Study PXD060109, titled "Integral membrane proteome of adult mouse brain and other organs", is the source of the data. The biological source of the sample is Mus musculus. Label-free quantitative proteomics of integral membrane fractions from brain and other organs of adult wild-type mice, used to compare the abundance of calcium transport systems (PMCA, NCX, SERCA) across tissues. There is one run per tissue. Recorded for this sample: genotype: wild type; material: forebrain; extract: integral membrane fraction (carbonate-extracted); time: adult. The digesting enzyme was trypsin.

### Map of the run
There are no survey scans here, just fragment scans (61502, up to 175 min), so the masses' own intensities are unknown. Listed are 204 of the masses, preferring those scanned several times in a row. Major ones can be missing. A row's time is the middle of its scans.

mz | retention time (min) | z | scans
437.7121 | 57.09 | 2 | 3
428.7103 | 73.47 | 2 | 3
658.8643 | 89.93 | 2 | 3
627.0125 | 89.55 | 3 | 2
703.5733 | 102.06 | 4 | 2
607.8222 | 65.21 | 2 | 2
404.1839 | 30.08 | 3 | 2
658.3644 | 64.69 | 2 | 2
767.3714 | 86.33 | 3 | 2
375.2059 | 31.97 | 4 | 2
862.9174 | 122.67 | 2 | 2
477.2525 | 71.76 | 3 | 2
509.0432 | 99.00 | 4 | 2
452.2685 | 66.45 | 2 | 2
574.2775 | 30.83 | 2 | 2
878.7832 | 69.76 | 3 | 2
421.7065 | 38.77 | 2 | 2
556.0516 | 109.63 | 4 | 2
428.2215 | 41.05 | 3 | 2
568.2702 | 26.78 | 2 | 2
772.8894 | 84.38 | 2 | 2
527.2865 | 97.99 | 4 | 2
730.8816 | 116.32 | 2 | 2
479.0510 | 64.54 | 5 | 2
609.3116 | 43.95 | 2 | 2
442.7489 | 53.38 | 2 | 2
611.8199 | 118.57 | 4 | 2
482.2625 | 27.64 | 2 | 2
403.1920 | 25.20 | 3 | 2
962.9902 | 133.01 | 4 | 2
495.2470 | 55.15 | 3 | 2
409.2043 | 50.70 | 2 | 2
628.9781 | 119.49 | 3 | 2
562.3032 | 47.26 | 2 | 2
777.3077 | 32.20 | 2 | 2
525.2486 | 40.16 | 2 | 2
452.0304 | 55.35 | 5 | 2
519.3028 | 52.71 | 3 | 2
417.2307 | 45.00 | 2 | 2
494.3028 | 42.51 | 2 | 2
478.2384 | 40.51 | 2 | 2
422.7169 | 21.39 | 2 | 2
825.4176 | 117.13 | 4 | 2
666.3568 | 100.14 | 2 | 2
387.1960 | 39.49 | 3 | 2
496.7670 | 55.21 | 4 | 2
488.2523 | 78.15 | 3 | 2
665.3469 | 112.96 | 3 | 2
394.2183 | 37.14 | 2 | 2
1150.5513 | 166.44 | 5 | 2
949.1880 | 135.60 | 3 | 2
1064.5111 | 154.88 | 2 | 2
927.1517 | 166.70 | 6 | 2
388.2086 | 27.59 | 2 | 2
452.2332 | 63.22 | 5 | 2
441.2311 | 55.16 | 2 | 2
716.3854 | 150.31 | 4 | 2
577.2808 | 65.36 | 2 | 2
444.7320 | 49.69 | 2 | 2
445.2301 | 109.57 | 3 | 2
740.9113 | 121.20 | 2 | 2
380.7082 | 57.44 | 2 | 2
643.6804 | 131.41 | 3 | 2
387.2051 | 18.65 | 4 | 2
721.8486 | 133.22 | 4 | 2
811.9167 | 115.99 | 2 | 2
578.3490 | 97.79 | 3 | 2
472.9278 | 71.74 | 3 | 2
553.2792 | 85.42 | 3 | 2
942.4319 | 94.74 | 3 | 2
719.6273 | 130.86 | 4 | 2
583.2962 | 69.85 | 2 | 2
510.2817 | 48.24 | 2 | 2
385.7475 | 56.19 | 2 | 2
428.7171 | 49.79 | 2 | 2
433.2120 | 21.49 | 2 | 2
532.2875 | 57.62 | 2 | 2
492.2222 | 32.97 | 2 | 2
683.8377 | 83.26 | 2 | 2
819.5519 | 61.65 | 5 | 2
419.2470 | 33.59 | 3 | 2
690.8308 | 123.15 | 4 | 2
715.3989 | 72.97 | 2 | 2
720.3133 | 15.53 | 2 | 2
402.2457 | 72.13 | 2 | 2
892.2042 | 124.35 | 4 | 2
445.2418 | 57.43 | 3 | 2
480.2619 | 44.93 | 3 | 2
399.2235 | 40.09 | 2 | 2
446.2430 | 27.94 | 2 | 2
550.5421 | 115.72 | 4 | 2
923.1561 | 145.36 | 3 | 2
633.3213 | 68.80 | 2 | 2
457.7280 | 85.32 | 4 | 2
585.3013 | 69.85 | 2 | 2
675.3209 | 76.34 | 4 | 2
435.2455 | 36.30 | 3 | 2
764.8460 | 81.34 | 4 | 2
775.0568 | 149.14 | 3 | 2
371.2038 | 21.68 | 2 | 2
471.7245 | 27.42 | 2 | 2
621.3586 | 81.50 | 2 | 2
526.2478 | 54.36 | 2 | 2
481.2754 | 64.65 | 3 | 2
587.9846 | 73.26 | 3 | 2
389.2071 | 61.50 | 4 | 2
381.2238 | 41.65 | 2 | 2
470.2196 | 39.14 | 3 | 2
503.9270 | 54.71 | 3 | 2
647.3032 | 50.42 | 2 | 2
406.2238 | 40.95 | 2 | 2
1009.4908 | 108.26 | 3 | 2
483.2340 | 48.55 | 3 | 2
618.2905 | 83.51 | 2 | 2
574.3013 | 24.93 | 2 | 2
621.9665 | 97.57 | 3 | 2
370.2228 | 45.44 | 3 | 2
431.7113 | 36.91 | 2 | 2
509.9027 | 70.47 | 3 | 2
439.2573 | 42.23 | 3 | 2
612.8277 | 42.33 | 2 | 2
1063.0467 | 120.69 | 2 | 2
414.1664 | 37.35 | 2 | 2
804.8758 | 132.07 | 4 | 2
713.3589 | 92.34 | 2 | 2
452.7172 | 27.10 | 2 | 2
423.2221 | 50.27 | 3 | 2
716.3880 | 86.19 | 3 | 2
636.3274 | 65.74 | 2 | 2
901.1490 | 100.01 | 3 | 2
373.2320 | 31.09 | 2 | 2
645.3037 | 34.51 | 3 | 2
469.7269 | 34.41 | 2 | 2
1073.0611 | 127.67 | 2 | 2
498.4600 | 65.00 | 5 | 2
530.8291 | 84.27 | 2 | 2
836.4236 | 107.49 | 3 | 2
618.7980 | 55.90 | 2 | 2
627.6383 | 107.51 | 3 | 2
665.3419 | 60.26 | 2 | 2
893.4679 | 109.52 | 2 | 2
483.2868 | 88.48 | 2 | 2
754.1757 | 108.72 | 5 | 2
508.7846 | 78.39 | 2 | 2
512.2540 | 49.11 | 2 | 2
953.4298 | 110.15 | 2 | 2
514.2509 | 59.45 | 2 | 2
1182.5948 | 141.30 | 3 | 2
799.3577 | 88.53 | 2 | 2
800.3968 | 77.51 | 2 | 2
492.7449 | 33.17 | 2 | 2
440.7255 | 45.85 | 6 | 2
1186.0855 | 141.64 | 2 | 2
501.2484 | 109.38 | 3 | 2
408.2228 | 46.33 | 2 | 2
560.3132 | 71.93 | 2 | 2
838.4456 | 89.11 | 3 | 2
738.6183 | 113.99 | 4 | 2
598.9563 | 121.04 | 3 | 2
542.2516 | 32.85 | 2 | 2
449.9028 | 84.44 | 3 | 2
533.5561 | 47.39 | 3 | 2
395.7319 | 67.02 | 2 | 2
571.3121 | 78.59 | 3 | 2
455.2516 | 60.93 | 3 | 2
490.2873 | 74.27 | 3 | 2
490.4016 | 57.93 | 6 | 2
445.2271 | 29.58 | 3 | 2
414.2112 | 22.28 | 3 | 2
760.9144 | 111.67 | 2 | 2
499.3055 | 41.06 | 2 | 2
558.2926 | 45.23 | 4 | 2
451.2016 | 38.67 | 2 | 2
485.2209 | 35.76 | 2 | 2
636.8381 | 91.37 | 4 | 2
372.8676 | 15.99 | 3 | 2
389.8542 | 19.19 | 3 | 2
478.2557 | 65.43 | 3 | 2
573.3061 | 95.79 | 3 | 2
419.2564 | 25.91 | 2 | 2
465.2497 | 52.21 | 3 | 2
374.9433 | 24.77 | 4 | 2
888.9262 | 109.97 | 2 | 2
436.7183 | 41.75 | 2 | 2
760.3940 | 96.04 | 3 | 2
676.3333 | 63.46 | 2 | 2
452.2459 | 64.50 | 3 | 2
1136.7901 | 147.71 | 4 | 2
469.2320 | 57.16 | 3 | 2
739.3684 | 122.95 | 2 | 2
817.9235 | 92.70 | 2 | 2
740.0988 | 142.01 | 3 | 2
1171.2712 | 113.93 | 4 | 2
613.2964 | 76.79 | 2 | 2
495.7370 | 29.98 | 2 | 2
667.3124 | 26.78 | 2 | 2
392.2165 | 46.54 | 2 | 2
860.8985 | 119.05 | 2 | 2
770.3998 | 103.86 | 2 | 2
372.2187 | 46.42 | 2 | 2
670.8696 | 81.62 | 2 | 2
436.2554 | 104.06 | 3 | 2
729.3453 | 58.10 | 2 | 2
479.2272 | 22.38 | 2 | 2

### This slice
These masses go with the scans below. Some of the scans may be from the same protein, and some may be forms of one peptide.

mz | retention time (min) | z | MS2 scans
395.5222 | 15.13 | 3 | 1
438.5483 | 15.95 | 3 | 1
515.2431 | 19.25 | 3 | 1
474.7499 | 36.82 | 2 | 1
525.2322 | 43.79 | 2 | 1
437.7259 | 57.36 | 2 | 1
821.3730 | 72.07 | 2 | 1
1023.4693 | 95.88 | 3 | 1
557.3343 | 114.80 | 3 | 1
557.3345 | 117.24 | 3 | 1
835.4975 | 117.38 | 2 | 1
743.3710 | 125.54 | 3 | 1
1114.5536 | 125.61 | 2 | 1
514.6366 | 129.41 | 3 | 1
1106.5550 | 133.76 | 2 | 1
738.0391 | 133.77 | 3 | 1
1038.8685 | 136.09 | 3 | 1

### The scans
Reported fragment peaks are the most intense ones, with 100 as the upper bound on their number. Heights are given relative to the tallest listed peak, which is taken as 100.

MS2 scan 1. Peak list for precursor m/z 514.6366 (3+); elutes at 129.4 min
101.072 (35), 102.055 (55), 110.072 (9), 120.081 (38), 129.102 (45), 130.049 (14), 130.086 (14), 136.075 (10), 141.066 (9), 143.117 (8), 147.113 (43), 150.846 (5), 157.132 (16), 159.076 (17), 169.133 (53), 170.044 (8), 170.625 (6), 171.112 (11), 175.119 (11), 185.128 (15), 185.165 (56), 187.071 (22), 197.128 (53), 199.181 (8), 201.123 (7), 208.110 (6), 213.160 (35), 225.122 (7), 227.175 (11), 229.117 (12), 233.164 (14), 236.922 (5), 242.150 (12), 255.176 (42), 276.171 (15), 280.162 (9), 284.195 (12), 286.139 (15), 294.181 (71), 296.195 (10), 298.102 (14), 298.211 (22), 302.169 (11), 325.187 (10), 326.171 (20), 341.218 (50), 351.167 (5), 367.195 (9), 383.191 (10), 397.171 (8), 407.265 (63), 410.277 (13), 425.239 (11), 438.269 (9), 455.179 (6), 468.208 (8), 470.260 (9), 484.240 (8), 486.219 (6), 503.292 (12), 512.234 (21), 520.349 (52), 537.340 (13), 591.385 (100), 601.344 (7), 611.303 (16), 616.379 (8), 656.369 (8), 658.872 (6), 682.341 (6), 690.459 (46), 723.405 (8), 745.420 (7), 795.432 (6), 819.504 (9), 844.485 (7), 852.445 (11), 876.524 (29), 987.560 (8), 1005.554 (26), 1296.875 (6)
Call: VLQPVEGEVAILFK
Reliability: firm, 99%
Protein: CD166 antigen (Alcam, Q61490)
Fragment annotation:
* 101.072 = immonium Q
* 102.055 = immonium E
* 120.081 = immonium F
* 129.102 = y1-H2O
* 130.086 = y1-NH3
* 143.117 = internal VA-CO
* 147.113 = y1
* 157.132 = internal AI-CO
* 159.076 = internal EG-CO
* 169.133 = internal PV-CO
* 171.112 = internal VA
* 185.128 = internal AI
* 185.165 = a2
* 187.071 = internal EG
* 197.128 = internal PV
* 199.181 = internal IL-CO
* 201.123 = internal VE-CO
* 213.160 = b2
* 227.175 = internal IL
* 229.117 = internal VE
* 242.150 = internal LQ
* 276.171 = y2-H2O
* 284.195 = internal VAI
* 286.139 = internal VEG
* 294.181 = y2
* 296.195 = y5++
* 298.211 = internal AIL
* 325.187 = internal QPV
* 326.171 = internal PVE
* 341.218 = b3
* 383.191 = internal PVEG
* 407.265 = y3
* 410.277 = a4
* 438.269 = b4
* 512.234 = internal PVEGE
* 520.349 = y4
* 537.340 = b5
* 591.385 = y5
* 601.344 = y11++
* 611.303 = internal PVEGEV
* 656.369 = y12-H2O++
* 690.459 = y6
* 723.405 = b7
* 819.504 = y7
* 852.445 = b8
* 876.524 = y8
* 987.560 = y9-H2O
* 1005.554 = y9

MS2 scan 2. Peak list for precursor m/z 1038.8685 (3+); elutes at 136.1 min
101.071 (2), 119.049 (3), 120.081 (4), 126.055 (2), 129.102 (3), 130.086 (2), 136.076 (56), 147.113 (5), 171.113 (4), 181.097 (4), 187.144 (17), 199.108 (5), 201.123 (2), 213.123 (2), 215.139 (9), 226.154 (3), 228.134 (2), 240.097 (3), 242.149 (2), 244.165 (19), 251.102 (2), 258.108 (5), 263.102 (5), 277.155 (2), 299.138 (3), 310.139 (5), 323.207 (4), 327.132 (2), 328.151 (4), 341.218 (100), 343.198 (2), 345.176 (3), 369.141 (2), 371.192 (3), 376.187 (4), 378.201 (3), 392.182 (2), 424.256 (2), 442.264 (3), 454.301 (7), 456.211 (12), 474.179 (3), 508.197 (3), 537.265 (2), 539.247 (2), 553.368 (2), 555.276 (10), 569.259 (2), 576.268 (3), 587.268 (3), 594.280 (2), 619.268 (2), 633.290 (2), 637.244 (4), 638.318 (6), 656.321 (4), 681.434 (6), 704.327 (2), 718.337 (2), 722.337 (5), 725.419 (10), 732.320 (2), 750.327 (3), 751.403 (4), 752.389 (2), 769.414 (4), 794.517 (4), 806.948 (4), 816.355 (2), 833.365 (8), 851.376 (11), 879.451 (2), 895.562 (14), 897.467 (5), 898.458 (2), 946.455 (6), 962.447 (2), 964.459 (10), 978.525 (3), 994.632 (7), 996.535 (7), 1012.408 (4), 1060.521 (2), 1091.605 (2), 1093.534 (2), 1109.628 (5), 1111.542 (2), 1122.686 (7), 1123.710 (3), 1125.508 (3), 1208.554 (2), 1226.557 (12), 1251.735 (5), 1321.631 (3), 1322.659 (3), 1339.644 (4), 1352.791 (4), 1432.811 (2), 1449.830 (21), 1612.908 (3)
Call: TIYSEQEIFDIYYPTEQVTIQVLPPK
Reliability: firm, 99%
Protein: CD166 antigen (Alcam, Q61490)
Fragment annotation:
* 101.071 = immonium Q
* 120.081 = immonium F
* 129.102 = y1-H2O
* 130.086 = y1-NH3
* 136.076 = immonium Y
* 147.113 = y1
* 171.113 = y3++
* 181.097 = internal PT-H2O
* 187.144 = a2
* 199.108 = internal PT
* 201.123 = internal VT
* 215.139 = b2
* 226.154 = y2-H2O
* 228.134 = internal QV
* 240.097 = internal EQ-H2O
* 242.149 = internal IQ
* 244.165 = y2
* 251.102 = internal YS
* 258.108 = internal EQ
* 263.102 = internal FD
* 277.155 = internal IY
* 299.138 = internal YY-CO
* 310.139 = internal PTE-H2O
* 323.207 = y3-H2O
* 327.132 = internal YY
* 328.151 = internal PTE
* 341.218 = y3
* 343.198 = internal TIQ
* 371.192 = internal QEI
* 376.187 = internal IFD
* 378.201 = b3
* 392.182 = internal DIY
* 442.264 = internal QVTI
* 454.301 = y4
* 456.211 = internal PTEQ
* 539.247 = internal FDIY
* 553.368 = y5
* 555.276 = internal PTEQV
* 576.268 = b5-H2O
* 594.280 = b5
* 656.321 = internal PTEQVT
* 681.434 = y6
* 704.327 = b6-H2O
* 722.337 = b6
* 725.419 = y13++
* 794.517 = y7
* 806.948 = y14++
* 833.365 = b7-H2O
* 851.376 = b7
* 895.562 = y8
* 946.455 = b8-H2O
* 964.459 = b8
* 994.632 = y9
* 1093.534 = b9-H2O
* 1111.542 = b9
* 1122.686 = y10
* 1208.554 = b10-H2O
* 1226.557 = b10
* 1251.735 = y11
* 1321.631 = b11-H2O
* 1339.644 = b11
* 1352.791 = y12
* 1432.811 = y13-NH3
* 1449.830 = y13
* 1612.908 = y14

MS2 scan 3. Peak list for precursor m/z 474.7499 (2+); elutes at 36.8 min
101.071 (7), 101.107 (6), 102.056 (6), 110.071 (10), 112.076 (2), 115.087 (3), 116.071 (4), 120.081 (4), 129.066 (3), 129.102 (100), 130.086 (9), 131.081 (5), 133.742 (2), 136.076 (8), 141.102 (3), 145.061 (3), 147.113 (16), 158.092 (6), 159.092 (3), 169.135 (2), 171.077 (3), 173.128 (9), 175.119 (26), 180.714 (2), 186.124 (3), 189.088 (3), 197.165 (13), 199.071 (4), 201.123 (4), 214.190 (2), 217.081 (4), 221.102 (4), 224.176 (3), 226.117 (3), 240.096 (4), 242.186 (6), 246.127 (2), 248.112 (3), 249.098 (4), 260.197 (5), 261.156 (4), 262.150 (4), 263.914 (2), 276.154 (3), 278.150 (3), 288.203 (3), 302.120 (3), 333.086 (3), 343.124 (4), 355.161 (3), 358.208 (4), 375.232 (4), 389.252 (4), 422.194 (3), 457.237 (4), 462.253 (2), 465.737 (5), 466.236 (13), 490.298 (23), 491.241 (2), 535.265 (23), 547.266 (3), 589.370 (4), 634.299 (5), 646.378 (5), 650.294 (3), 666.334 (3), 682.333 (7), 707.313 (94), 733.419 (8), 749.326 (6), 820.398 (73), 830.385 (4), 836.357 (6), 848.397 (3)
Call: KLGDC[Carbamidomethyl]ISR
Reliability: firm, 99%
Protein: CD166 antigen (Alcam, Q61490)
Fragment annotation:
* 101.107 = a1
* 158.092 = y1-NH3
* 173.128 = internal IS-CO
* 175.119 = y1
* 201.123 = internal IS
* 214.190 = a2
* 224.176 = b2-H2O
* 242.186 = b2
* 262.150 = y2
* 333.086 = internal GDC[Carbamidomethyl]
* 358.208 = y3-NH3
* 375.232 = y3
* 466.236 = precursor-NH3++
* 535.265 = y4
* 650.294 = y5
* 707.313 = y6
* 820.398 = y7

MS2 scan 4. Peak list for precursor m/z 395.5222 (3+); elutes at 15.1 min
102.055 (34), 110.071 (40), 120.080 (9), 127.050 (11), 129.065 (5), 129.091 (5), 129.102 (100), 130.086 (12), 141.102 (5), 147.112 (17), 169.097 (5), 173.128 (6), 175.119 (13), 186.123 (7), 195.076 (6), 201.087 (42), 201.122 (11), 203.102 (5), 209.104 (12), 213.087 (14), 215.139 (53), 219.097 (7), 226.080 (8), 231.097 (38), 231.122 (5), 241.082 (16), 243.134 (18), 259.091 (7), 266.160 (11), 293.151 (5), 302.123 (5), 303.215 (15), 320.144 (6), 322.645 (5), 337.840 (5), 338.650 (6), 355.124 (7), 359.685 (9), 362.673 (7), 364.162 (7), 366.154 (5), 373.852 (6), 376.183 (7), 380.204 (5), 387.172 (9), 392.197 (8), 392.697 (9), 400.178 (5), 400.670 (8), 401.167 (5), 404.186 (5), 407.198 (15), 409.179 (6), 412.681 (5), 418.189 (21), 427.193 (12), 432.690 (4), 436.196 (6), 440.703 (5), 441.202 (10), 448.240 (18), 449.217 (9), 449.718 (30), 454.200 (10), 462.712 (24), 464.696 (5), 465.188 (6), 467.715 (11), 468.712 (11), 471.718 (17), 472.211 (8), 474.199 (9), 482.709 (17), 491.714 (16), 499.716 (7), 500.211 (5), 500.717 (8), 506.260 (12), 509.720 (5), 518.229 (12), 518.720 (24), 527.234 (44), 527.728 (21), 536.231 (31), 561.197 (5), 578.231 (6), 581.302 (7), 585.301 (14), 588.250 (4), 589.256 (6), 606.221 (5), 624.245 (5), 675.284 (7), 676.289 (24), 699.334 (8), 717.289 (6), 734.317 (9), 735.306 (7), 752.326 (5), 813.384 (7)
Call: LEENNHKTEA
Reliability: firm, 99%
Protein: CD166 antigen (Alcam, Q61490)
Fragment annotation:
* 102.055 = immonium E
* 110.071 = immonium H
* 201.087 = y2-H2O
* 215.139 = a2
* 219.097 = y2
* 243.134 = b2
* 293.151 = y5++
* 320.144 = y3
* 366.154 = internal NNH
* 380.204 = internal NHK
* 407.198 = y7++
* 448.240 = y4
* 462.712 = y8-H2O++
* 471.718 = y8++
* 527.234 = y9-H2O++
* 527.728 = y9-NH3++
* 536.231 = y9++
* 585.301 = y5
* 699.334 = y6
* 813.384 = y7

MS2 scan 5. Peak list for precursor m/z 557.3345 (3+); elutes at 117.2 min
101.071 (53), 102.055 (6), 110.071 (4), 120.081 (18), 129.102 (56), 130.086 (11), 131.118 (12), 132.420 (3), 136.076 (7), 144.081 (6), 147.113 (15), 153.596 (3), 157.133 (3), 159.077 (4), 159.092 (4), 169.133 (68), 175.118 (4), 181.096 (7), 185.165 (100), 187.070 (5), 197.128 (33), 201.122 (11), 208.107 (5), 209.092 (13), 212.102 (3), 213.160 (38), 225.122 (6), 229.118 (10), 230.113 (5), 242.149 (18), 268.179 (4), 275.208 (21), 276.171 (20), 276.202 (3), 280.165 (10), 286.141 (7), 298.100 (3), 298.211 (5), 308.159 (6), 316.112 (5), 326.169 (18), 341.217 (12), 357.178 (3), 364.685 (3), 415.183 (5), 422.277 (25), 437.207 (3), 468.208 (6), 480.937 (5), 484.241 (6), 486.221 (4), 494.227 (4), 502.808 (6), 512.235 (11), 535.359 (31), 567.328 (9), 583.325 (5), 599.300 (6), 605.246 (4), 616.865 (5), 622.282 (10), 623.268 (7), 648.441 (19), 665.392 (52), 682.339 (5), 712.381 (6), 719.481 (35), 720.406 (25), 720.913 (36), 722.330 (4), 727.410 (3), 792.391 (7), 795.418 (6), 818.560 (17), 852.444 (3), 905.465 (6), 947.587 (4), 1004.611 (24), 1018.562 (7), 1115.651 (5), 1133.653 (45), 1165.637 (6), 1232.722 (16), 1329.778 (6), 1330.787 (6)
Relative to scan 1, this peptide measures about 128.09 Da heavier. Recurring here: scan 1's b2, b3, b8 and y1. Moved by the same mass: that scan's y2 to 422.277 (y3 here), y3 to 535.359 (y4 here), y4 to 648.441 (y5 here), y5 to 719.481 (y6 here), y7 to 947.587 (y8 here).
Call: VLQPVEGEVAILFKK
Reliability: firm, 99%
Protein: CD166 antigen (Alcam, Q61490)
Fragment annotation:
* 101.071 = immonium Q
* 102.055 = immonium E
* 120.081 = immonium F
* 129.102 = y1-H2O
* 130.086 = y1-NH3
* 147.113 = y1
* 159.077 = internal EG-CO
* 169.133 = internal PV-CO
* 185.165 = a2
* 187.070 = internal EG
* 197.128 = internal PV
* 201.122 = internal VE-CO
* 213.160 = b2
* 229.118 = internal VE
* 242.149 = internal LQ
* 268.179 = y4++
* 275.208 = y2
* 276.171 = internal FK
* 286.141 = internal VEG
* 298.100 = internal EGE-H2O
* 298.211 = internal AIL
* 308.159 = internal PVE-H2O
* 316.112 = internal EGE
* 326.169 = internal PVE
* 341.217 = b3
* 357.178 = internal GEVA
* 415.183 = internal VEGE
* 422.277 = y3
* 502.808 = y9++
* 512.235 = internal PVEGE
* 535.359 = y4
* 567.328 = y10++
* 616.865 = y11++
* 648.441 = y5
* 665.392 = y12++
* 719.481 = y6
* 720.406 = y13-H2O++
* 720.913 = y13-NH3++
* 852.444 = b8
* 947.587 = y8
* 1004.611 = y9
* 1115.651 = y10-H2O
* 1133.653 = y10
* 1232.722 = y11
* 1329.778 = y12
* 1330.787 = y12 M+1

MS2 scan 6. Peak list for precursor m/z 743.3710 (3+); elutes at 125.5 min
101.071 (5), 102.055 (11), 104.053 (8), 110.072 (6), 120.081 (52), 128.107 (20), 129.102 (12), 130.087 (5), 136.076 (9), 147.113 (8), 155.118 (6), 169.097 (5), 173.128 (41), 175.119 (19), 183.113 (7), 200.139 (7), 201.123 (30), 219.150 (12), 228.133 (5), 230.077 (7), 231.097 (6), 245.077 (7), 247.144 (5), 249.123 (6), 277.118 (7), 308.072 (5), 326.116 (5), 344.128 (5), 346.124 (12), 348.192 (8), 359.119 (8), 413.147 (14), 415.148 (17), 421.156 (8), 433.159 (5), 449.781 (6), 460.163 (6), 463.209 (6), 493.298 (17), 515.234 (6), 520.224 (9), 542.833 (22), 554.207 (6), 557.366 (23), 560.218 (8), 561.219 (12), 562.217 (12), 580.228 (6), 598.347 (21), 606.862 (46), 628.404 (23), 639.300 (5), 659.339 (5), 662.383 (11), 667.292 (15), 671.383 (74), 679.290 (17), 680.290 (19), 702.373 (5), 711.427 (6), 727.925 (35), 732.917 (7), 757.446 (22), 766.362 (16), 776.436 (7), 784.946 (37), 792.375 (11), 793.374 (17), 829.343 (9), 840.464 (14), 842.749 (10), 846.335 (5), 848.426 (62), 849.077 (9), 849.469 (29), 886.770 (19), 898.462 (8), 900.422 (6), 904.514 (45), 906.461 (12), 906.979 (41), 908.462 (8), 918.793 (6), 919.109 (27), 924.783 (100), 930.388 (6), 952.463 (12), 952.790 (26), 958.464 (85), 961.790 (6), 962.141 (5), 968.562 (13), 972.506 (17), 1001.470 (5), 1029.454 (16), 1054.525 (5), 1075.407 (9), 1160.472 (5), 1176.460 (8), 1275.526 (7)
Call: FVC[Carbamidomethyl]M[Oxidation]LVTEDNVFEAPTLVK
Reliability: firm, 99%
Protein: CD166 antigen (Alcam, Q61490)
Fragment annotation:
* 102.055 = immonium E
* 104.053 = immonium M
* 120.081 = immonium F
* 129.102 = y1-H2O
* 130.087 = y1-NH3
* 147.113 = y1
* 219.150 = a2
* 247.144 = b2
* 554.207 = b4
* 557.366 = y5
* 628.404 = y6
* 639.300 = a5
* 667.292 = b5
* 757.446 = y7
* 766.362 = b6
* 904.514 = y8

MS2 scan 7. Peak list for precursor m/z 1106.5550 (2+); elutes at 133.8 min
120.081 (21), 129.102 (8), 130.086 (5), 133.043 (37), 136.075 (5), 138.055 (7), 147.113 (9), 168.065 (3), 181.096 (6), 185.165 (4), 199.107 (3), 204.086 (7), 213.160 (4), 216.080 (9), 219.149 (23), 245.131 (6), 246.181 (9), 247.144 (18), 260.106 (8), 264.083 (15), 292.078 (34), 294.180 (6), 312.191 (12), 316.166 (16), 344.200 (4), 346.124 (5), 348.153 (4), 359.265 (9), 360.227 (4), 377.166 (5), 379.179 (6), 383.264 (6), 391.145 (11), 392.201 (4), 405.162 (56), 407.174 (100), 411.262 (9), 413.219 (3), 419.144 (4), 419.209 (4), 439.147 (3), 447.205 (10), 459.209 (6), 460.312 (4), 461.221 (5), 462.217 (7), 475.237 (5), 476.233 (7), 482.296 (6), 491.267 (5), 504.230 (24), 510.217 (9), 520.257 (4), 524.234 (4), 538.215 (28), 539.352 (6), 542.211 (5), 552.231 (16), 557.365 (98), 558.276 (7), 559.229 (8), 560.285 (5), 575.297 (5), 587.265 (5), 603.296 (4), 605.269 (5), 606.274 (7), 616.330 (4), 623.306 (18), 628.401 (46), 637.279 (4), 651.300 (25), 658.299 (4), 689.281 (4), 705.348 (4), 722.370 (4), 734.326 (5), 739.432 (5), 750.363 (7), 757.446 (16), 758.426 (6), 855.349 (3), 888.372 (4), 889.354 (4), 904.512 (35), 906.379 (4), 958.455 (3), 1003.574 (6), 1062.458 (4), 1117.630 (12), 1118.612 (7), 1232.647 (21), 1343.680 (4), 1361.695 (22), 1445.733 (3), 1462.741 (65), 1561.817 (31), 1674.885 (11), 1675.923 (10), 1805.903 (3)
Relative to scan 6, the neutral mass is about 16.00 Da lighter. Shared peaks include that scan's b2, y1, y5, y6, y7 and y8. Moved by the same mass: scan 6's b4 to 538.215, b5 to 651.300, b6 to 750.363.
Call: FVC[Carbamidomethyl]MLVTEDNVFEAPTLVK
Reliability: firm, 99%
Protein: CD166 antigen (Alcam, Q61490)
Fragment annotation:
* 120.081 = immonium F
* 129.102 = y1-H2O
* 130.086 = y1-NH3
* 133.043 = immonium C(cam)
* 147.113 = y1
* 181.096 = internal PT-H2O
* 185.165 = internal LV-CO
* 199.107 = internal PT
* 213.160 = internal LV
* 219.149 = a2
* 245.131 = internal ML
* 246.181 = y2
* 247.144 = b2
* 260.106 = internal VC[Carbamidomethyl]
* 264.083 = internal C[Carbamidomethyl]M-CO
* 292.078 = internal C[Carbamidomethyl]M
* 294.180 = internal PTL-H2O
* 312.191 = internal PTL
* 344.200 = internal MLV
* 346.124 = internal TED
* 348.153 = internal FEA
* 359.265 = y3
* 379.179 = a3
* 391.145 = internal VC[Carbamidomethyl]M
* 405.162 = internal C[Carbamidomethyl]ML
* 407.174 = b3
* 411.262 = internal PTLV
* 460.312 = y4
* 504.230 = internal VC[Carbamidomethyl]ML
* 510.217 = a4
* 538.215 = b4
* 539.352 = y5-H2O
* 557.365 = y5
* 623.306 = a5
* 628.401 = y6
* 651.300 = b5
* 722.370 = a6
* 739.432 = y7-H2O
* 750.363 = b6
* 757.446 = y7
* 904.512 = y8
* 1003.574 = y9
* 1117.630 = y10
* 1232.647 = y11
* 1343.680 = y12-H2O
* 1361.695 = y12
* 1462.741 = y13
* 1561.817 = y14
* 1674.885 = y15

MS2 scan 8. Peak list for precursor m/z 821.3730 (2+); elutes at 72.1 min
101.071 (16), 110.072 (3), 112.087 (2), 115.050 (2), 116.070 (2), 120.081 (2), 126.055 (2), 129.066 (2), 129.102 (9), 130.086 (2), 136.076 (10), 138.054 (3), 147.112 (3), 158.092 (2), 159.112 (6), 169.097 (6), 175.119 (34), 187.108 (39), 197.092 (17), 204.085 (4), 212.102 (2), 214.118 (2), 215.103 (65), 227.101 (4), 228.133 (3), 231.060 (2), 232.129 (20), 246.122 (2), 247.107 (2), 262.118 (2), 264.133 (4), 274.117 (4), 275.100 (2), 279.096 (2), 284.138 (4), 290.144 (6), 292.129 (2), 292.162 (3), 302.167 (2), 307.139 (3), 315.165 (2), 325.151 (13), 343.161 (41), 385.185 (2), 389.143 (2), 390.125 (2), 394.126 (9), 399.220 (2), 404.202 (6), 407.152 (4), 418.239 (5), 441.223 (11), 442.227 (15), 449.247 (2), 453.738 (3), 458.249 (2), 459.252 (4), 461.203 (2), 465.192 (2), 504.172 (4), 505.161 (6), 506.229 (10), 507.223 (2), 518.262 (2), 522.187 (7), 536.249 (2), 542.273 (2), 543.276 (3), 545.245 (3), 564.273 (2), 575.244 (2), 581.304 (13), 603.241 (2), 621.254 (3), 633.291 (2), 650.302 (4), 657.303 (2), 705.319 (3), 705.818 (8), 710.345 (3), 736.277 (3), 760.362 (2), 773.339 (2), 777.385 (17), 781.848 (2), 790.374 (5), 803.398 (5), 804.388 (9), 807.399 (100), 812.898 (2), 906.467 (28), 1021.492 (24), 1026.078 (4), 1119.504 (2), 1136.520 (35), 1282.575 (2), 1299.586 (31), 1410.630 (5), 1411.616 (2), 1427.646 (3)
Call: [Formyl]-SVQYDDVPEYKDR
Reliability: good, 85%
Next best: S[Formyl]VQYDDVPEYKDR (speculative, 5%)
Protein: CD166 antigen (Alcam, Q61490)
Fragment annotation (first sequence):
* 101.071 = immonium Q
* 112.087 = immonium R-NH3
* 136.076 = immonium Y
* 158.092 = y1-NH3
* 175.119 = y1
* 187.108 = a2
* 197.092 = b2-H2O
* 215.103 = b2
* 227.101 = internal PE
* 228.133 = internal VQ
* 231.060 = internal DD
* 264.133 = internal QY-CO
* 279.096 = internal YD
* 290.144 = y2
* 292.129 = internal QY
* 315.165 = a3
* 325.151 = b3-H2O
* 343.161 = b3
* 394.126 = internal YDD
* 404.202 = y6++
* 418.239 = y3
* 453.738 = y7++
* 506.229 = b4
* 518.262 = internal PEYK
* 522.187 = internal QYDD
* 564.273 = y4-NH3
* 581.304 = y4
* 603.241 = b5-H2O
* 621.254 = b5
* 633.291 = internal PEYKD
* 650.302 = y10++
* 705.319 = y11-H2O++
* 705.818 = y11-NH3++
* 710.345 = y5
* 736.277 = b6
* 790.374 = y6-NH3
* 807.399 = y6
* 906.467 = y7
* 1021.492 = y8
* 1119.504 = y9-NH3
* 1136.520 = y9
* 1299.586 = y10
* 1410.630 = y11-NH3
* 1427.646 = y11

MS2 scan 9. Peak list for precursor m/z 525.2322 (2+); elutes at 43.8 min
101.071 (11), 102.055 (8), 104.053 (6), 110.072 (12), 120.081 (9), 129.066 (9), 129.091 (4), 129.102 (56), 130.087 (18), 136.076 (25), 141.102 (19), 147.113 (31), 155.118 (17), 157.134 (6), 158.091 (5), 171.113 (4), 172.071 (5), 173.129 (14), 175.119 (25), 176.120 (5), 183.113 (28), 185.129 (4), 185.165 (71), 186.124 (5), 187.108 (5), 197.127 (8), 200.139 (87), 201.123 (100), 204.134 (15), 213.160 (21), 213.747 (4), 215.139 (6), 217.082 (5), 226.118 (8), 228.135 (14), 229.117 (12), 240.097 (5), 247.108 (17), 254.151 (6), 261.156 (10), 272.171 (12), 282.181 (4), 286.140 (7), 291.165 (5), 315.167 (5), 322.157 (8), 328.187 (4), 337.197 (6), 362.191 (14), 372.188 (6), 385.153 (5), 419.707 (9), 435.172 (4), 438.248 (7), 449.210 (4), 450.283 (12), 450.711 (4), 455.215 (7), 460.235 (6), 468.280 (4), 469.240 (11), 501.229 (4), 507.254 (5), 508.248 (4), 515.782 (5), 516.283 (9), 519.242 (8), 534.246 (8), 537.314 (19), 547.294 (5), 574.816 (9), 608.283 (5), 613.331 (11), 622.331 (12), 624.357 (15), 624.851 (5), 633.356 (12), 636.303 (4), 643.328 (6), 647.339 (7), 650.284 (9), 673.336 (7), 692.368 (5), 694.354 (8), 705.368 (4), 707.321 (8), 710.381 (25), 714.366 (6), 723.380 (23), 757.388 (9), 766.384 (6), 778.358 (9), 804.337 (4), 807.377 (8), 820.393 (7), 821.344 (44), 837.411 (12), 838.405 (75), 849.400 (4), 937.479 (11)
Call: DLGNMEENK
Reliability: firm, 99%
Protein: CD166 antigen (Alcam, Q61490)
Fragment annotation:
* 102.055 = immonium E
* 104.053 = immonium M
* 129.102 = y1-H2O
* 130.087 = y1-NH3
* 147.113 = y1
* 201.123 = a2
* 229.117 = b2
* 261.156 = y2
* 286.140 = b3
* 372.188 = y3-H2O
* 501.229 = y4-H2O
* 519.242 = y4
* 650.284 = y5
* 821.344 = y7
Likely also present: LVDTGDKFR (2+), giving y1 175.119, b2 213.160, b3 328.187, y3 450.283, y5 622.331, y6 723.380, y7 838.405, y8 937.479

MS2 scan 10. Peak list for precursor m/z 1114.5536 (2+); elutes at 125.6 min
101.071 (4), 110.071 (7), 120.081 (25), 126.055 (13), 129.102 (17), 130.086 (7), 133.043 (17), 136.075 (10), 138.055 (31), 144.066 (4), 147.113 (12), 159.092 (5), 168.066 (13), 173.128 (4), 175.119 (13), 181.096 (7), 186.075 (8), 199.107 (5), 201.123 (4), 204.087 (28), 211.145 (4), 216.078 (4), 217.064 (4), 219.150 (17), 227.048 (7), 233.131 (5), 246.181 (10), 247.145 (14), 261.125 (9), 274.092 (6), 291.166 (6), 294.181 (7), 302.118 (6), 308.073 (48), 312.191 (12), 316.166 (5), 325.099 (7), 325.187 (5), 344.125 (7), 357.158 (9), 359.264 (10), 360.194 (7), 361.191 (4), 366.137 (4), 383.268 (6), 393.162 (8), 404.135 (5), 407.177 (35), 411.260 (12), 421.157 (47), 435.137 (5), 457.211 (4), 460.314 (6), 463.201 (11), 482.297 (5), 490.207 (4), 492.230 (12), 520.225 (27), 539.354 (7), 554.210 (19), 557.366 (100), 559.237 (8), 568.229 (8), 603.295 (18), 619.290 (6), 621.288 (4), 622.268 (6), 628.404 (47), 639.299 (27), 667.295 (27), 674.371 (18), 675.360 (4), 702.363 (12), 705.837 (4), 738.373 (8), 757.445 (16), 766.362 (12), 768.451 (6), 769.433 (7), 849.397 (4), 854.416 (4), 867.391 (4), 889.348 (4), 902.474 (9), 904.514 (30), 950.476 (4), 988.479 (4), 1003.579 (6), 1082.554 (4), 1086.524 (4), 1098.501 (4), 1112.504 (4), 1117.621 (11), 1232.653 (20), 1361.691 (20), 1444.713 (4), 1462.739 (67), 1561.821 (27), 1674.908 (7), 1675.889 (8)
The same neutral mass as scan 6, at another charge and at about the same time. Shared peaks include scan 6's b4, b5, b6, y1, y5, y6, y7 and y8.
Call: FVC[Carbamidomethyl]M[Oxidation]LVTEDNVFEAPTLVK
Reliability: firm, 99%
Protein: CD166 antigen (Alcam, Q61490)
Fragment annotation:
* 120.081 = immonium F
* 129.102 = y1-H2O
* 130.086 = y1-NH3
* 133.043 = immonium C(cam)
* 147.113 = y1
* 173.128 = internal VT-CO
* 181.096 = internal PT-H2O
* 199.107 = internal PT
* 201.123 = internal VT
* 219.150 = a2
* 233.131 = internal M[Oxidation]L-CO
* 246.181 = y2
* 247.145 = b2
* 261.125 = internal M[Oxidation]L
* 294.181 = internal PTL-H2O
* 308.073 = internal C[Carbamidomethyl]M[Oxidation]
* 312.191 = internal PTL
* 359.264 = y3
* 360.194 = internal M[Oxidation]LV
* 407.177 = b3
* 411.260 = internal PTLV
* 421.157 = internal C[Carbamidomethyl]M[Oxidation]L
* 460.314 = y4
* 520.225 = internal VC[Carbamidomethyl]M[Oxidation]L
* 539.354 = y5-H2O
* 554.210 = b4
* 557.366 = y5
* 603.295 = b5-CH4SO
* 628.404 = y6
* 639.299 = a5
* 667.295 = b5
* 702.363 = b6-CH4SO
* 738.373 = a6
* 757.445 = y7
* 766.362 = b6
* 849.397 = b7-H2O
* 902.474 = y16-H2O++
* 904.514 = y8
* 1003.579 = y9
* 1082.554 = precursor-CH4SO++
* 1117.621 = y10
* 1232.653 = y11
* 1361.691 = y12
* 1462.739 = y13
* 1561.821 = y14
* 1674.908 = y15

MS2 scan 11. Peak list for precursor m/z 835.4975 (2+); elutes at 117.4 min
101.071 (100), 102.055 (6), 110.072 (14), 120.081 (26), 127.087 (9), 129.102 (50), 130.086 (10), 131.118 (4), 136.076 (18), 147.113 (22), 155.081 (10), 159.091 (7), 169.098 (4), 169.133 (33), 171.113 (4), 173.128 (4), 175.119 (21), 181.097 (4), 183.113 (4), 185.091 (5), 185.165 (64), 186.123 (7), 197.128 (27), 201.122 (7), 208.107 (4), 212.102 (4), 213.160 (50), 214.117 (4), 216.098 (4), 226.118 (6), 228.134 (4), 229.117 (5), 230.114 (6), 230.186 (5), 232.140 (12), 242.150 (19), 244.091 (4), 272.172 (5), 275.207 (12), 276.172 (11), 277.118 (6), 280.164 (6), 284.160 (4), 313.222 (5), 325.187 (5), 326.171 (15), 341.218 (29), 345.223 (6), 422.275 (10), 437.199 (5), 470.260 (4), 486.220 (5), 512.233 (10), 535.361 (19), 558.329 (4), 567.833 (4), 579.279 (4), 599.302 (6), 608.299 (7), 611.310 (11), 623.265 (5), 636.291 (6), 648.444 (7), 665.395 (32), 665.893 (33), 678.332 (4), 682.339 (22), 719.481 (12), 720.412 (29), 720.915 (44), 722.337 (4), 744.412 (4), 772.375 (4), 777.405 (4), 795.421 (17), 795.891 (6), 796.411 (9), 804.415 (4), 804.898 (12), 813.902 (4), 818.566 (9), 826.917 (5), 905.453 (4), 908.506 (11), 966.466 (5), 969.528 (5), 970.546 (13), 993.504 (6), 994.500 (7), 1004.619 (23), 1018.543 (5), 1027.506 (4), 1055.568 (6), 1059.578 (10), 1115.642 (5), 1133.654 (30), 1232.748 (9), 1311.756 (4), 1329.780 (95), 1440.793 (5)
Same neutral mass as scan 5, at another charge and at about the same time. Recurring here: that scan's y3, y4, y5, y6, y9, y10, y12 and y12++.
Call: VLQPVEGEVAILFKK
Reliability: firm, 99%
Protein: CD166 antigen (Alcam, Q61490)
Fragment annotation:
* 101.071 = immonium Q
* 102.055 = immonium E
* 120.081 = immonium F
* 129.102 = y1-H2O
* 130.086 = y1-NH3
* 147.113 = y1
* 169.133 = internal PV-CO
* 171.113 = internal VA
* 185.165 = a2
* 197.128 = internal PV
* 201.122 = internal VE-CO
* 213.160 = b2
* 226.118 = internal QP
* 229.117 = internal VE
* 242.150 = internal LQ
* 275.207 = y2
* 276.172 = internal FK
* 313.222 = a3
* 325.187 = internal QPV
* 326.171 = internal PVE
* 341.218 = b3
* 422.275 = y3
* 512.233 = internal PVEGE
* 535.361 = y4
* 558.329 = y10-H2O++
* 648.444 = y5
* 665.395 = y12++
* 665.893 = y12++ M+1
* 719.481 = y6
* 720.412 = y13-H2O++
* 720.915 = y13-NH3++
* 1004.619 = y9
* 1115.642 = y10-H2O
* 1133.654 = y10
* 1311.756 = y12-H2O
* 1329.780 = y12
* 1440.793 = y13-NH3

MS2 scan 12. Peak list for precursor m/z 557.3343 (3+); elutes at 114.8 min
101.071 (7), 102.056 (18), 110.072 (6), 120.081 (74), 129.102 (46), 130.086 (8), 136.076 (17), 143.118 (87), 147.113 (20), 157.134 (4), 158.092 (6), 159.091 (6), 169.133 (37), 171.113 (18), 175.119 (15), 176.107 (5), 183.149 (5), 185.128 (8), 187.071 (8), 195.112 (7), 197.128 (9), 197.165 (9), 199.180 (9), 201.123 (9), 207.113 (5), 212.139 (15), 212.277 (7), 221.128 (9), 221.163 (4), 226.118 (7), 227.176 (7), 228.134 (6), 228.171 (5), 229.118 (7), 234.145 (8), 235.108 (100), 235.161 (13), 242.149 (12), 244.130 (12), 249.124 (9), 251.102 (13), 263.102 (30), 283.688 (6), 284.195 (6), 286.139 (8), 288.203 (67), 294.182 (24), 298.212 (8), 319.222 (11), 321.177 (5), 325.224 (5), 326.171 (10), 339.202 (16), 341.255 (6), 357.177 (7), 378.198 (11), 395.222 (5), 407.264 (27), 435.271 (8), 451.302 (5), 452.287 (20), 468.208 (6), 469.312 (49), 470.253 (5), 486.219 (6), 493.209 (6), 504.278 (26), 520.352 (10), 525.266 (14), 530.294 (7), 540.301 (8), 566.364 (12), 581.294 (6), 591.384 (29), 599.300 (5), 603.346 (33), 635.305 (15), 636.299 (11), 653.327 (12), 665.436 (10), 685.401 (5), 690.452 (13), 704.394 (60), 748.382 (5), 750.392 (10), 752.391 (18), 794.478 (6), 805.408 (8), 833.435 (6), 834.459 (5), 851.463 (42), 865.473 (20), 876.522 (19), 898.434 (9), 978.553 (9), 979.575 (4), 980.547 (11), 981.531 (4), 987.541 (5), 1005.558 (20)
Compared with scan 1, this peptide measures about 128.09 Da heavier. Shared peaks include scan 1's y1, y2, y3, y4, y5, y6, y8 and y9. Shifted by that mass: scan 1's b2 to 341.255 (b3 here), b3 to 469.312 (b4 here), b4 to 566.364 (b5 here), b5 to 665.436 (b6 here), b8 to 980.547 (b9 here).
Call: KVLQPVEGEVAILFK
Reliability: firm, 99%
Protein: CD166 antigen (Alcam, Q61490)
Fragment annotation:
* 101.071 = immonium Q
* 102.056 = immonium E
* 120.081 = immonium F
* 129.102 = y1-H2O
* 130.086 = y1-NH3
* 147.113 = y1
* 228.171 = b2
* 235.161 = b4++
* 283.688 = b5++
* 284.195 = internal VAI
* 286.139 = internal VEG
* 294.182 = y2
* 298.212 = internal AIL
* 326.171 = internal PVE
* 339.202 = internal LQP
* 341.255 = b3
* 357.177 = internal GEVA
* 407.264 = y3
* 451.302 = b4-H2O
* 452.287 = b4-NH3
* 469.312 = b4
* 520.352 = y4
* 540.301 = b10++
* 566.364 = b5
* 591.384 = y5
* 665.436 = b6
* 690.452 = y6
* 794.478 = b7
* 834.459 = b8-NH3
* 876.522 = y8
* 980.547 = b9
* 987.541 = y9-H2O
* 1005.558 = y9

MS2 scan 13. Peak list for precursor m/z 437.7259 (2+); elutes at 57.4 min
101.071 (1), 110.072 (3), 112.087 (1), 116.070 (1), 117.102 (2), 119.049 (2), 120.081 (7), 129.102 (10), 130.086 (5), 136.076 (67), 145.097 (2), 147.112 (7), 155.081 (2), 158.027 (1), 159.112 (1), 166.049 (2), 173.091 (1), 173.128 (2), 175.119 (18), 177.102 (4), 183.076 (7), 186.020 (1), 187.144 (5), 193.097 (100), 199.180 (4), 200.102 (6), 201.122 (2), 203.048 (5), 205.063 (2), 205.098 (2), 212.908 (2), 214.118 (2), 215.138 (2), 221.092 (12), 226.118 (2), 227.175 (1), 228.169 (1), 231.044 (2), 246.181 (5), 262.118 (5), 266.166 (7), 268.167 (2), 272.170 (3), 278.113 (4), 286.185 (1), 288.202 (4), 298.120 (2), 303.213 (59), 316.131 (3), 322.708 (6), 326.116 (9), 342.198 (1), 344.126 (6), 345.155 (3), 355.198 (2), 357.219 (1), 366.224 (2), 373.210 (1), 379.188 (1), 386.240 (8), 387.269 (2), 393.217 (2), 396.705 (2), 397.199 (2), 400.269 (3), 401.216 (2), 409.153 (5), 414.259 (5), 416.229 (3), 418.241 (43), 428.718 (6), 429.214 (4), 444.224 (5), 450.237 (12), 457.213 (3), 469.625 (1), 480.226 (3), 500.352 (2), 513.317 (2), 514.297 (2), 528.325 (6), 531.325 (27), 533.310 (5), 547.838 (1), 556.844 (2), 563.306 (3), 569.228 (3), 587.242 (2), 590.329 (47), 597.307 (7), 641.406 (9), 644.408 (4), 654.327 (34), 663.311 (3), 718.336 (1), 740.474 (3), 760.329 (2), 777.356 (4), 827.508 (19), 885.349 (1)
Call: C[Pyro-carbamidomethyl]SLIDKR
Reliability: good, 90%
Protein: CD166 antigen (Alcam, Q61490)
Fragment annotation:
* 112.087 = immonium R-NH3
* 175.119 = y1
* 203.048 = a2
* 231.044 = b2
* 266.166 = y4++
* 286.185 = y2-NH3
* 303.213 = y2
* 316.131 = a3
* 322.708 = y5++
* 326.116 = b3-H2O
* 344.126 = b3
* 357.219 = y6-H2O++
* 366.224 = y6++
* 401.216 = y3-NH3
* 418.241 = y3
* 428.718 = precursor-H2O++
* 429.214 = precursor-NH3++
* 457.213 = b4
* 513.317 = y4-H2O
* 514.297 = y4-NH3
* 531.325 = y4
* 644.408 = y5

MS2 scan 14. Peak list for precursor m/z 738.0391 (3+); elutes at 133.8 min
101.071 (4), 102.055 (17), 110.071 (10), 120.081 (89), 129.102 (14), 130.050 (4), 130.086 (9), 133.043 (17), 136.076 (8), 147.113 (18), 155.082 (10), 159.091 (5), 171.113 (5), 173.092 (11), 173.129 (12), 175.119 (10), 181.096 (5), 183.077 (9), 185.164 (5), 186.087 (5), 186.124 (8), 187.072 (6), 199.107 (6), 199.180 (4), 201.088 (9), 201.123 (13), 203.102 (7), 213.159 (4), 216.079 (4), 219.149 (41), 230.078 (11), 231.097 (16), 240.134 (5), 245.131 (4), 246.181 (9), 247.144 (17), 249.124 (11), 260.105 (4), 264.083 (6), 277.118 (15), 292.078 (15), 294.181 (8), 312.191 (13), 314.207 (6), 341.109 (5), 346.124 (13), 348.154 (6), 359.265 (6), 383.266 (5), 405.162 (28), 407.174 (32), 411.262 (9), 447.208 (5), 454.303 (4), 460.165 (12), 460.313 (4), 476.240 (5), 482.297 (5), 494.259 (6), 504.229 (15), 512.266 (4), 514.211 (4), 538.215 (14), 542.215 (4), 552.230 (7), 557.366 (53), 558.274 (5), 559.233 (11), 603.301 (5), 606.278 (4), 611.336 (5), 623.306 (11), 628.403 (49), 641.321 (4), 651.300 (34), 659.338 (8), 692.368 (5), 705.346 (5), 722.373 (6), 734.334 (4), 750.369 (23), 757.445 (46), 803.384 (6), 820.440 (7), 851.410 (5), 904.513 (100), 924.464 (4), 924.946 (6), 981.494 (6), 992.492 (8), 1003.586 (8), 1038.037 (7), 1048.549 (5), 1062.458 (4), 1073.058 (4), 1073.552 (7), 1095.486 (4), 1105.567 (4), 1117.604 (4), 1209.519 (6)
Same neutral mass as scan 7, in a different charge state and at about the same time. The peaks in common include scan 7's y2, y3, y4, y5, y6, y7, y8 and y9.
Call: FVC[Carbamidomethyl]MLVTEDNVFEAPTLVK
Reliability: firm, 99%
Protein: CD166 antigen (Alcam, Q61490)
Fragment annotation:
* 102.055 = immonium E
* 120.081 = immonium F
* 129.102 = y1-H2O
* 130.086 = y1-NH3
* 133.043 = immonium C(cam)
* 147.113 = y1
* 171.113 = internal PT-CO
* 173.092 = internal EA-CO
* 173.129 = internal VT-CO
* 181.096 = internal PT-H2O
* 183.077 = internal EA-H2O
* 185.164 = internal LV-CO
* 199.107 = internal PT
* 201.088 = internal EA
* 201.123 = internal VT
* 203.102 = internal TE-CO
* 213.159 = internal LV
* 219.149 = a2
* 230.078 = internal DN
* 231.097 = internal TE
* 245.131 = internal ML
* 246.181 = y2
* 247.144 = b2
* 249.124 = internal FE-CO
* 260.105 = internal VC[Carbamidomethyl]
* 264.083 = internal C[Carbamidomethyl]M-CO
* 277.118 = internal FE
* 292.078 = internal C[Carbamidomethyl]M
* 294.181 = internal PTL-H2O
* 312.191 = internal PTL
* 314.207 = internal LVT
* 346.124 = internal TED
* 348.154 = internal FEA
* 359.265 = y3
* 405.162 = internal C[Carbamidomethyl]ML
* 407.174 = b3
* 411.262 = internal PTLV
* 460.165 = internal TEDN
* 460.313 = y4
* 504.229 = internal VC[Carbamidomethyl]ML
* 538.215 = b4
* 557.366 = y5
* 623.306 = a5
* 628.403 = y6
* 651.300 = b5
* 722.373 = a6
* 750.369 = b6
* 757.445 = y7
* 851.410 = b7
* 904.513 = y8
* 1003.586 = y9
* 1095.486 = b9
* 1209.519 = b10

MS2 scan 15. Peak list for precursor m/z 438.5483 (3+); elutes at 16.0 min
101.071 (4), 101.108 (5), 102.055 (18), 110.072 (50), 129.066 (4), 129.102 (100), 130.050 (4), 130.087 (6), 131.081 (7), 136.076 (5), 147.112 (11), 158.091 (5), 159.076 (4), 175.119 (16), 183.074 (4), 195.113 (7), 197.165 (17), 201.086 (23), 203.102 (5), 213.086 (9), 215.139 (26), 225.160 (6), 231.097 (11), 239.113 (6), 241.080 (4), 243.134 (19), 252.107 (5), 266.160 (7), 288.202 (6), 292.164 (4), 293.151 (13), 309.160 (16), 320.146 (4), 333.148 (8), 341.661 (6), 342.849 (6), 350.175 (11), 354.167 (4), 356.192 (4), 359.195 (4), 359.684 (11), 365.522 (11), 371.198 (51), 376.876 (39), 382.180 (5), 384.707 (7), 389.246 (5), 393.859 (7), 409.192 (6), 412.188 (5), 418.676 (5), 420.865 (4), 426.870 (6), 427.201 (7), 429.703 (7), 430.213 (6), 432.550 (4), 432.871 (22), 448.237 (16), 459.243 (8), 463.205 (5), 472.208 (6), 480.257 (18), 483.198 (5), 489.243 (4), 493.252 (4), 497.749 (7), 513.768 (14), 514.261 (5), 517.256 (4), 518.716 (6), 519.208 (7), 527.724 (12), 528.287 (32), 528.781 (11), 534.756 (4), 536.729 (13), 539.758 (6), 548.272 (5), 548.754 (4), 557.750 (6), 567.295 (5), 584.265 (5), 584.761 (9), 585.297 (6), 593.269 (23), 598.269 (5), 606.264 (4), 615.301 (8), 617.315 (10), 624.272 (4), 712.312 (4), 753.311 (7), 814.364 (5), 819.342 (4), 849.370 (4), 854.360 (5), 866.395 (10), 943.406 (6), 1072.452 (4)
Relative to scan 4, this peptide measures about 129.08 Da heavier. Shared peaks include that scan's y3, y4, y5 and y5++.
Call: KLEEN[Deamidated]NHKTEA
Reliability: firm, 98%
Protein: CD166 antigen (Alcam, Q61490)
Fragment annotation:
* 101.108 = a1
* 102.055 = immonium E
* 110.072 = immonium H
* 201.086 = y2-H2O
* 225.160 = b2-NH3
* 293.151 = y5++
* 320.146 = y3
* 341.661 = y6-NH3++
* 350.175 = y6++
* 432.550 = precursor-H2O+++
* 432.871 = precursor-NH3+++
* 448.237 = y4
* 463.205 = y8-H2O++
* 472.208 = y8++
* 489.243 = b8-NH3++
* 497.749 = b8++
* 527.724 = y9-H2O++
* 536.729 = y9++
* 539.758 = b9-NH3++
* 548.272 = b9++
* 584.265 = y10-H2O++
* 584.761 = y10-NH3++
* 585.297 = y5
* 593.269 = y10++
* 598.269 = b5-NH3
* 615.301 = b5
* 712.312 = b6-NH3
* 814.364 = y7
* 849.370 = b7-NH3
* 866.395 = b7
* 943.406 = y8
* 1072.452 = y9

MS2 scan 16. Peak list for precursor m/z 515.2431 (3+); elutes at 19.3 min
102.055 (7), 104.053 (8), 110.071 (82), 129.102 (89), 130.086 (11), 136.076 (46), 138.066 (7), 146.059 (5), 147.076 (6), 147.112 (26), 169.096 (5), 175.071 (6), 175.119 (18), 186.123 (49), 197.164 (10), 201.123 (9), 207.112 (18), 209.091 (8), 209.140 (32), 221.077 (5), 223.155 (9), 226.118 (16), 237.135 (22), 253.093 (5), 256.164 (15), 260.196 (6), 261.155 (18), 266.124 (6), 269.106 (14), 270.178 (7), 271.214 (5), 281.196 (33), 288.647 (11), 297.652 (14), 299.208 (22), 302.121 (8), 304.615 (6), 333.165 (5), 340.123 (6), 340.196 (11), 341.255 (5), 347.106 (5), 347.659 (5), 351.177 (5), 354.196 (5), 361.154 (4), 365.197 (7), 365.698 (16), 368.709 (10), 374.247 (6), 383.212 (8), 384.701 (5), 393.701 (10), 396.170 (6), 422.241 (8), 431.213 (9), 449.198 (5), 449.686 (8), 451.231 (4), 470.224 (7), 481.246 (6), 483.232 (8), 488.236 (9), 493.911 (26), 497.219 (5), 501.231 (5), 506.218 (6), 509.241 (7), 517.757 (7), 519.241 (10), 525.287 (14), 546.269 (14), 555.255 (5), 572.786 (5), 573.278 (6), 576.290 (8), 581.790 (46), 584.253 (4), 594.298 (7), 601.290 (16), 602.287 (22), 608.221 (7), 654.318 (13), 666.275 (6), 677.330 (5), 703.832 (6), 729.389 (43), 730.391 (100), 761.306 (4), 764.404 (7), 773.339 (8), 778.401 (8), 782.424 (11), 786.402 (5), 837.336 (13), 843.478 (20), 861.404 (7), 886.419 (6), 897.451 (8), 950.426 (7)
Relative to scan 9, this peptide measures about 494.26 Da heavier. The peaks in common include that scan's y1, y2 and y4.
Call: HVNKDLGNM[Oxidation]EENK
Reliability: firm, 99%
Protein: CD166 antigen (Alcam, Q61490)
Fragment annotation:
* 102.055 = immonium E
* 104.053 = immonium M
* 110.071 = immonium H
* 129.102 = y1-H2O
* 130.086 = y1-NH3
* 147.112 = y1
* 209.140 = a2
* 237.135 = b2
* 261.155 = y2
* 288.647 = b5-H2O++
* 297.652 = b5++
* 333.165 = b3-H2O
* 351.177 = b3
* 354.196 = b6++
* 431.213 = b8-NH3++
* 493.911 = precursor-CH4SO+++
* 501.231 = y4-H2O
* 509.241 = precursor-H2O+++
* 519.241 = y4
* 576.290 = b5-H2O
* 594.298 = b5
* 666.275 = y5
* 703.832 = y12++
* 764.404 = b7
* 773.339 = y7-CH4SO
* 837.336 = y7
* 886.419 = y8-CH4SO
* 950.426 = y8

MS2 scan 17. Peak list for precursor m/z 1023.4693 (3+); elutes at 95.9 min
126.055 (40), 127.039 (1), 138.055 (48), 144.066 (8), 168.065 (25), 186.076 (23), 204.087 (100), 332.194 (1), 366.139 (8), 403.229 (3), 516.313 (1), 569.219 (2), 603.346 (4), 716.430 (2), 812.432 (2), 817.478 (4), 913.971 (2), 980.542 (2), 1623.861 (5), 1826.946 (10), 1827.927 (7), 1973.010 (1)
Call: LSLSEN[Glycan:HexNAc4Hex3Fuc1]YTLSIANAK
Reliability: good, 90%
Protein: CD166 antigen (Alcam, Q61490)
Fragment annotation:
* 138.055 = HexNAc fragment
* 144.066 = HexNAc fragment
* 168.065 = HexNAc-2H2O
* 186.076 = HexNAc-H2O
* 204.087 = HexNAc
* 332.194 = y3
* 366.139 = HexHexNAc
* 403.229 = y4
* 516.313 = y5
* 603.346 = y6
* 716.430 = y7
* 812.432 = Y0++
* 817.478 = y8
* 913.971 = Y1++
* 980.542 = y9
* 1623.861 = Y0
* 1826.946 = Y1
* 1973.010 = Y1+Fuc

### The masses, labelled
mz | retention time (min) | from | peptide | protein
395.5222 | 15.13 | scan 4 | LEENNHKTEA | Alcam
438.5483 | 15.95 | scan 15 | KLEEN[Deamidated]NHKTEA | Alcam
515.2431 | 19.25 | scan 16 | HVNKDLGNM[Oxidation]EENK | Alcam
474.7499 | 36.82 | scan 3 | KLGDC[Carbamidomethyl]ISR | Alcam
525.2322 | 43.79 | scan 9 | DLGNMEENK | Alcam
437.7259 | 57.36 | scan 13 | C[Pyro-carbamidomethyl]SLIDKR | Alcam
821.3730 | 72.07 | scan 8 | [Formyl]-SVQYDDVPEYKDR (site uncertain) | Alcam
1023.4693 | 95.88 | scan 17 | LSLSEN[Glycan:HexNAc4Hex3Fuc1]YTLSIANAK | Alcam
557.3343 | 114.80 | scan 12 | KVLQPVEGEVAILFK | Alcam
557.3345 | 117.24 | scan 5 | VLQPVEGEVAILFKK | Alcam
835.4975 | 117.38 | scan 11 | VLQPVEGEVAILFKK | Alcam
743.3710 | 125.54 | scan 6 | FVC[Carbamidomethyl]M[Oxidation]LVTEDNVFEAPTLVK | Alcam
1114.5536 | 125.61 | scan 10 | FVC[Carbamidomethyl]M[Oxidation]LVTEDNVFEAPTLVK | Alcam
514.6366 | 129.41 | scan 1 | VLQPVEGEVAILFK | Alcam
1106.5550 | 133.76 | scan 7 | FVC[Carbamidomethyl]MLVTEDNVFEAPTLVK | Alcam
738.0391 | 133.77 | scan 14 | FVC[Carbamidomethyl]MLVTEDNVFEAPTLVK | Alcam
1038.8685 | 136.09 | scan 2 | TIYSEQEIFDIYYPTEQVTIQVLPPK | Alcam

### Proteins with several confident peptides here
- Scans 1, 2, 3, 4, 5, 6, 7, 8, 9, 10, 11, 12, 13, 14, 15, 16 and 17: 13 peptides of CD166 antigen (Alcam, Q61490). These scans cover residues 77-104, 111-129, 153-160, 175-190, 232-257, 313-319 and 560-583 of its 583 residues.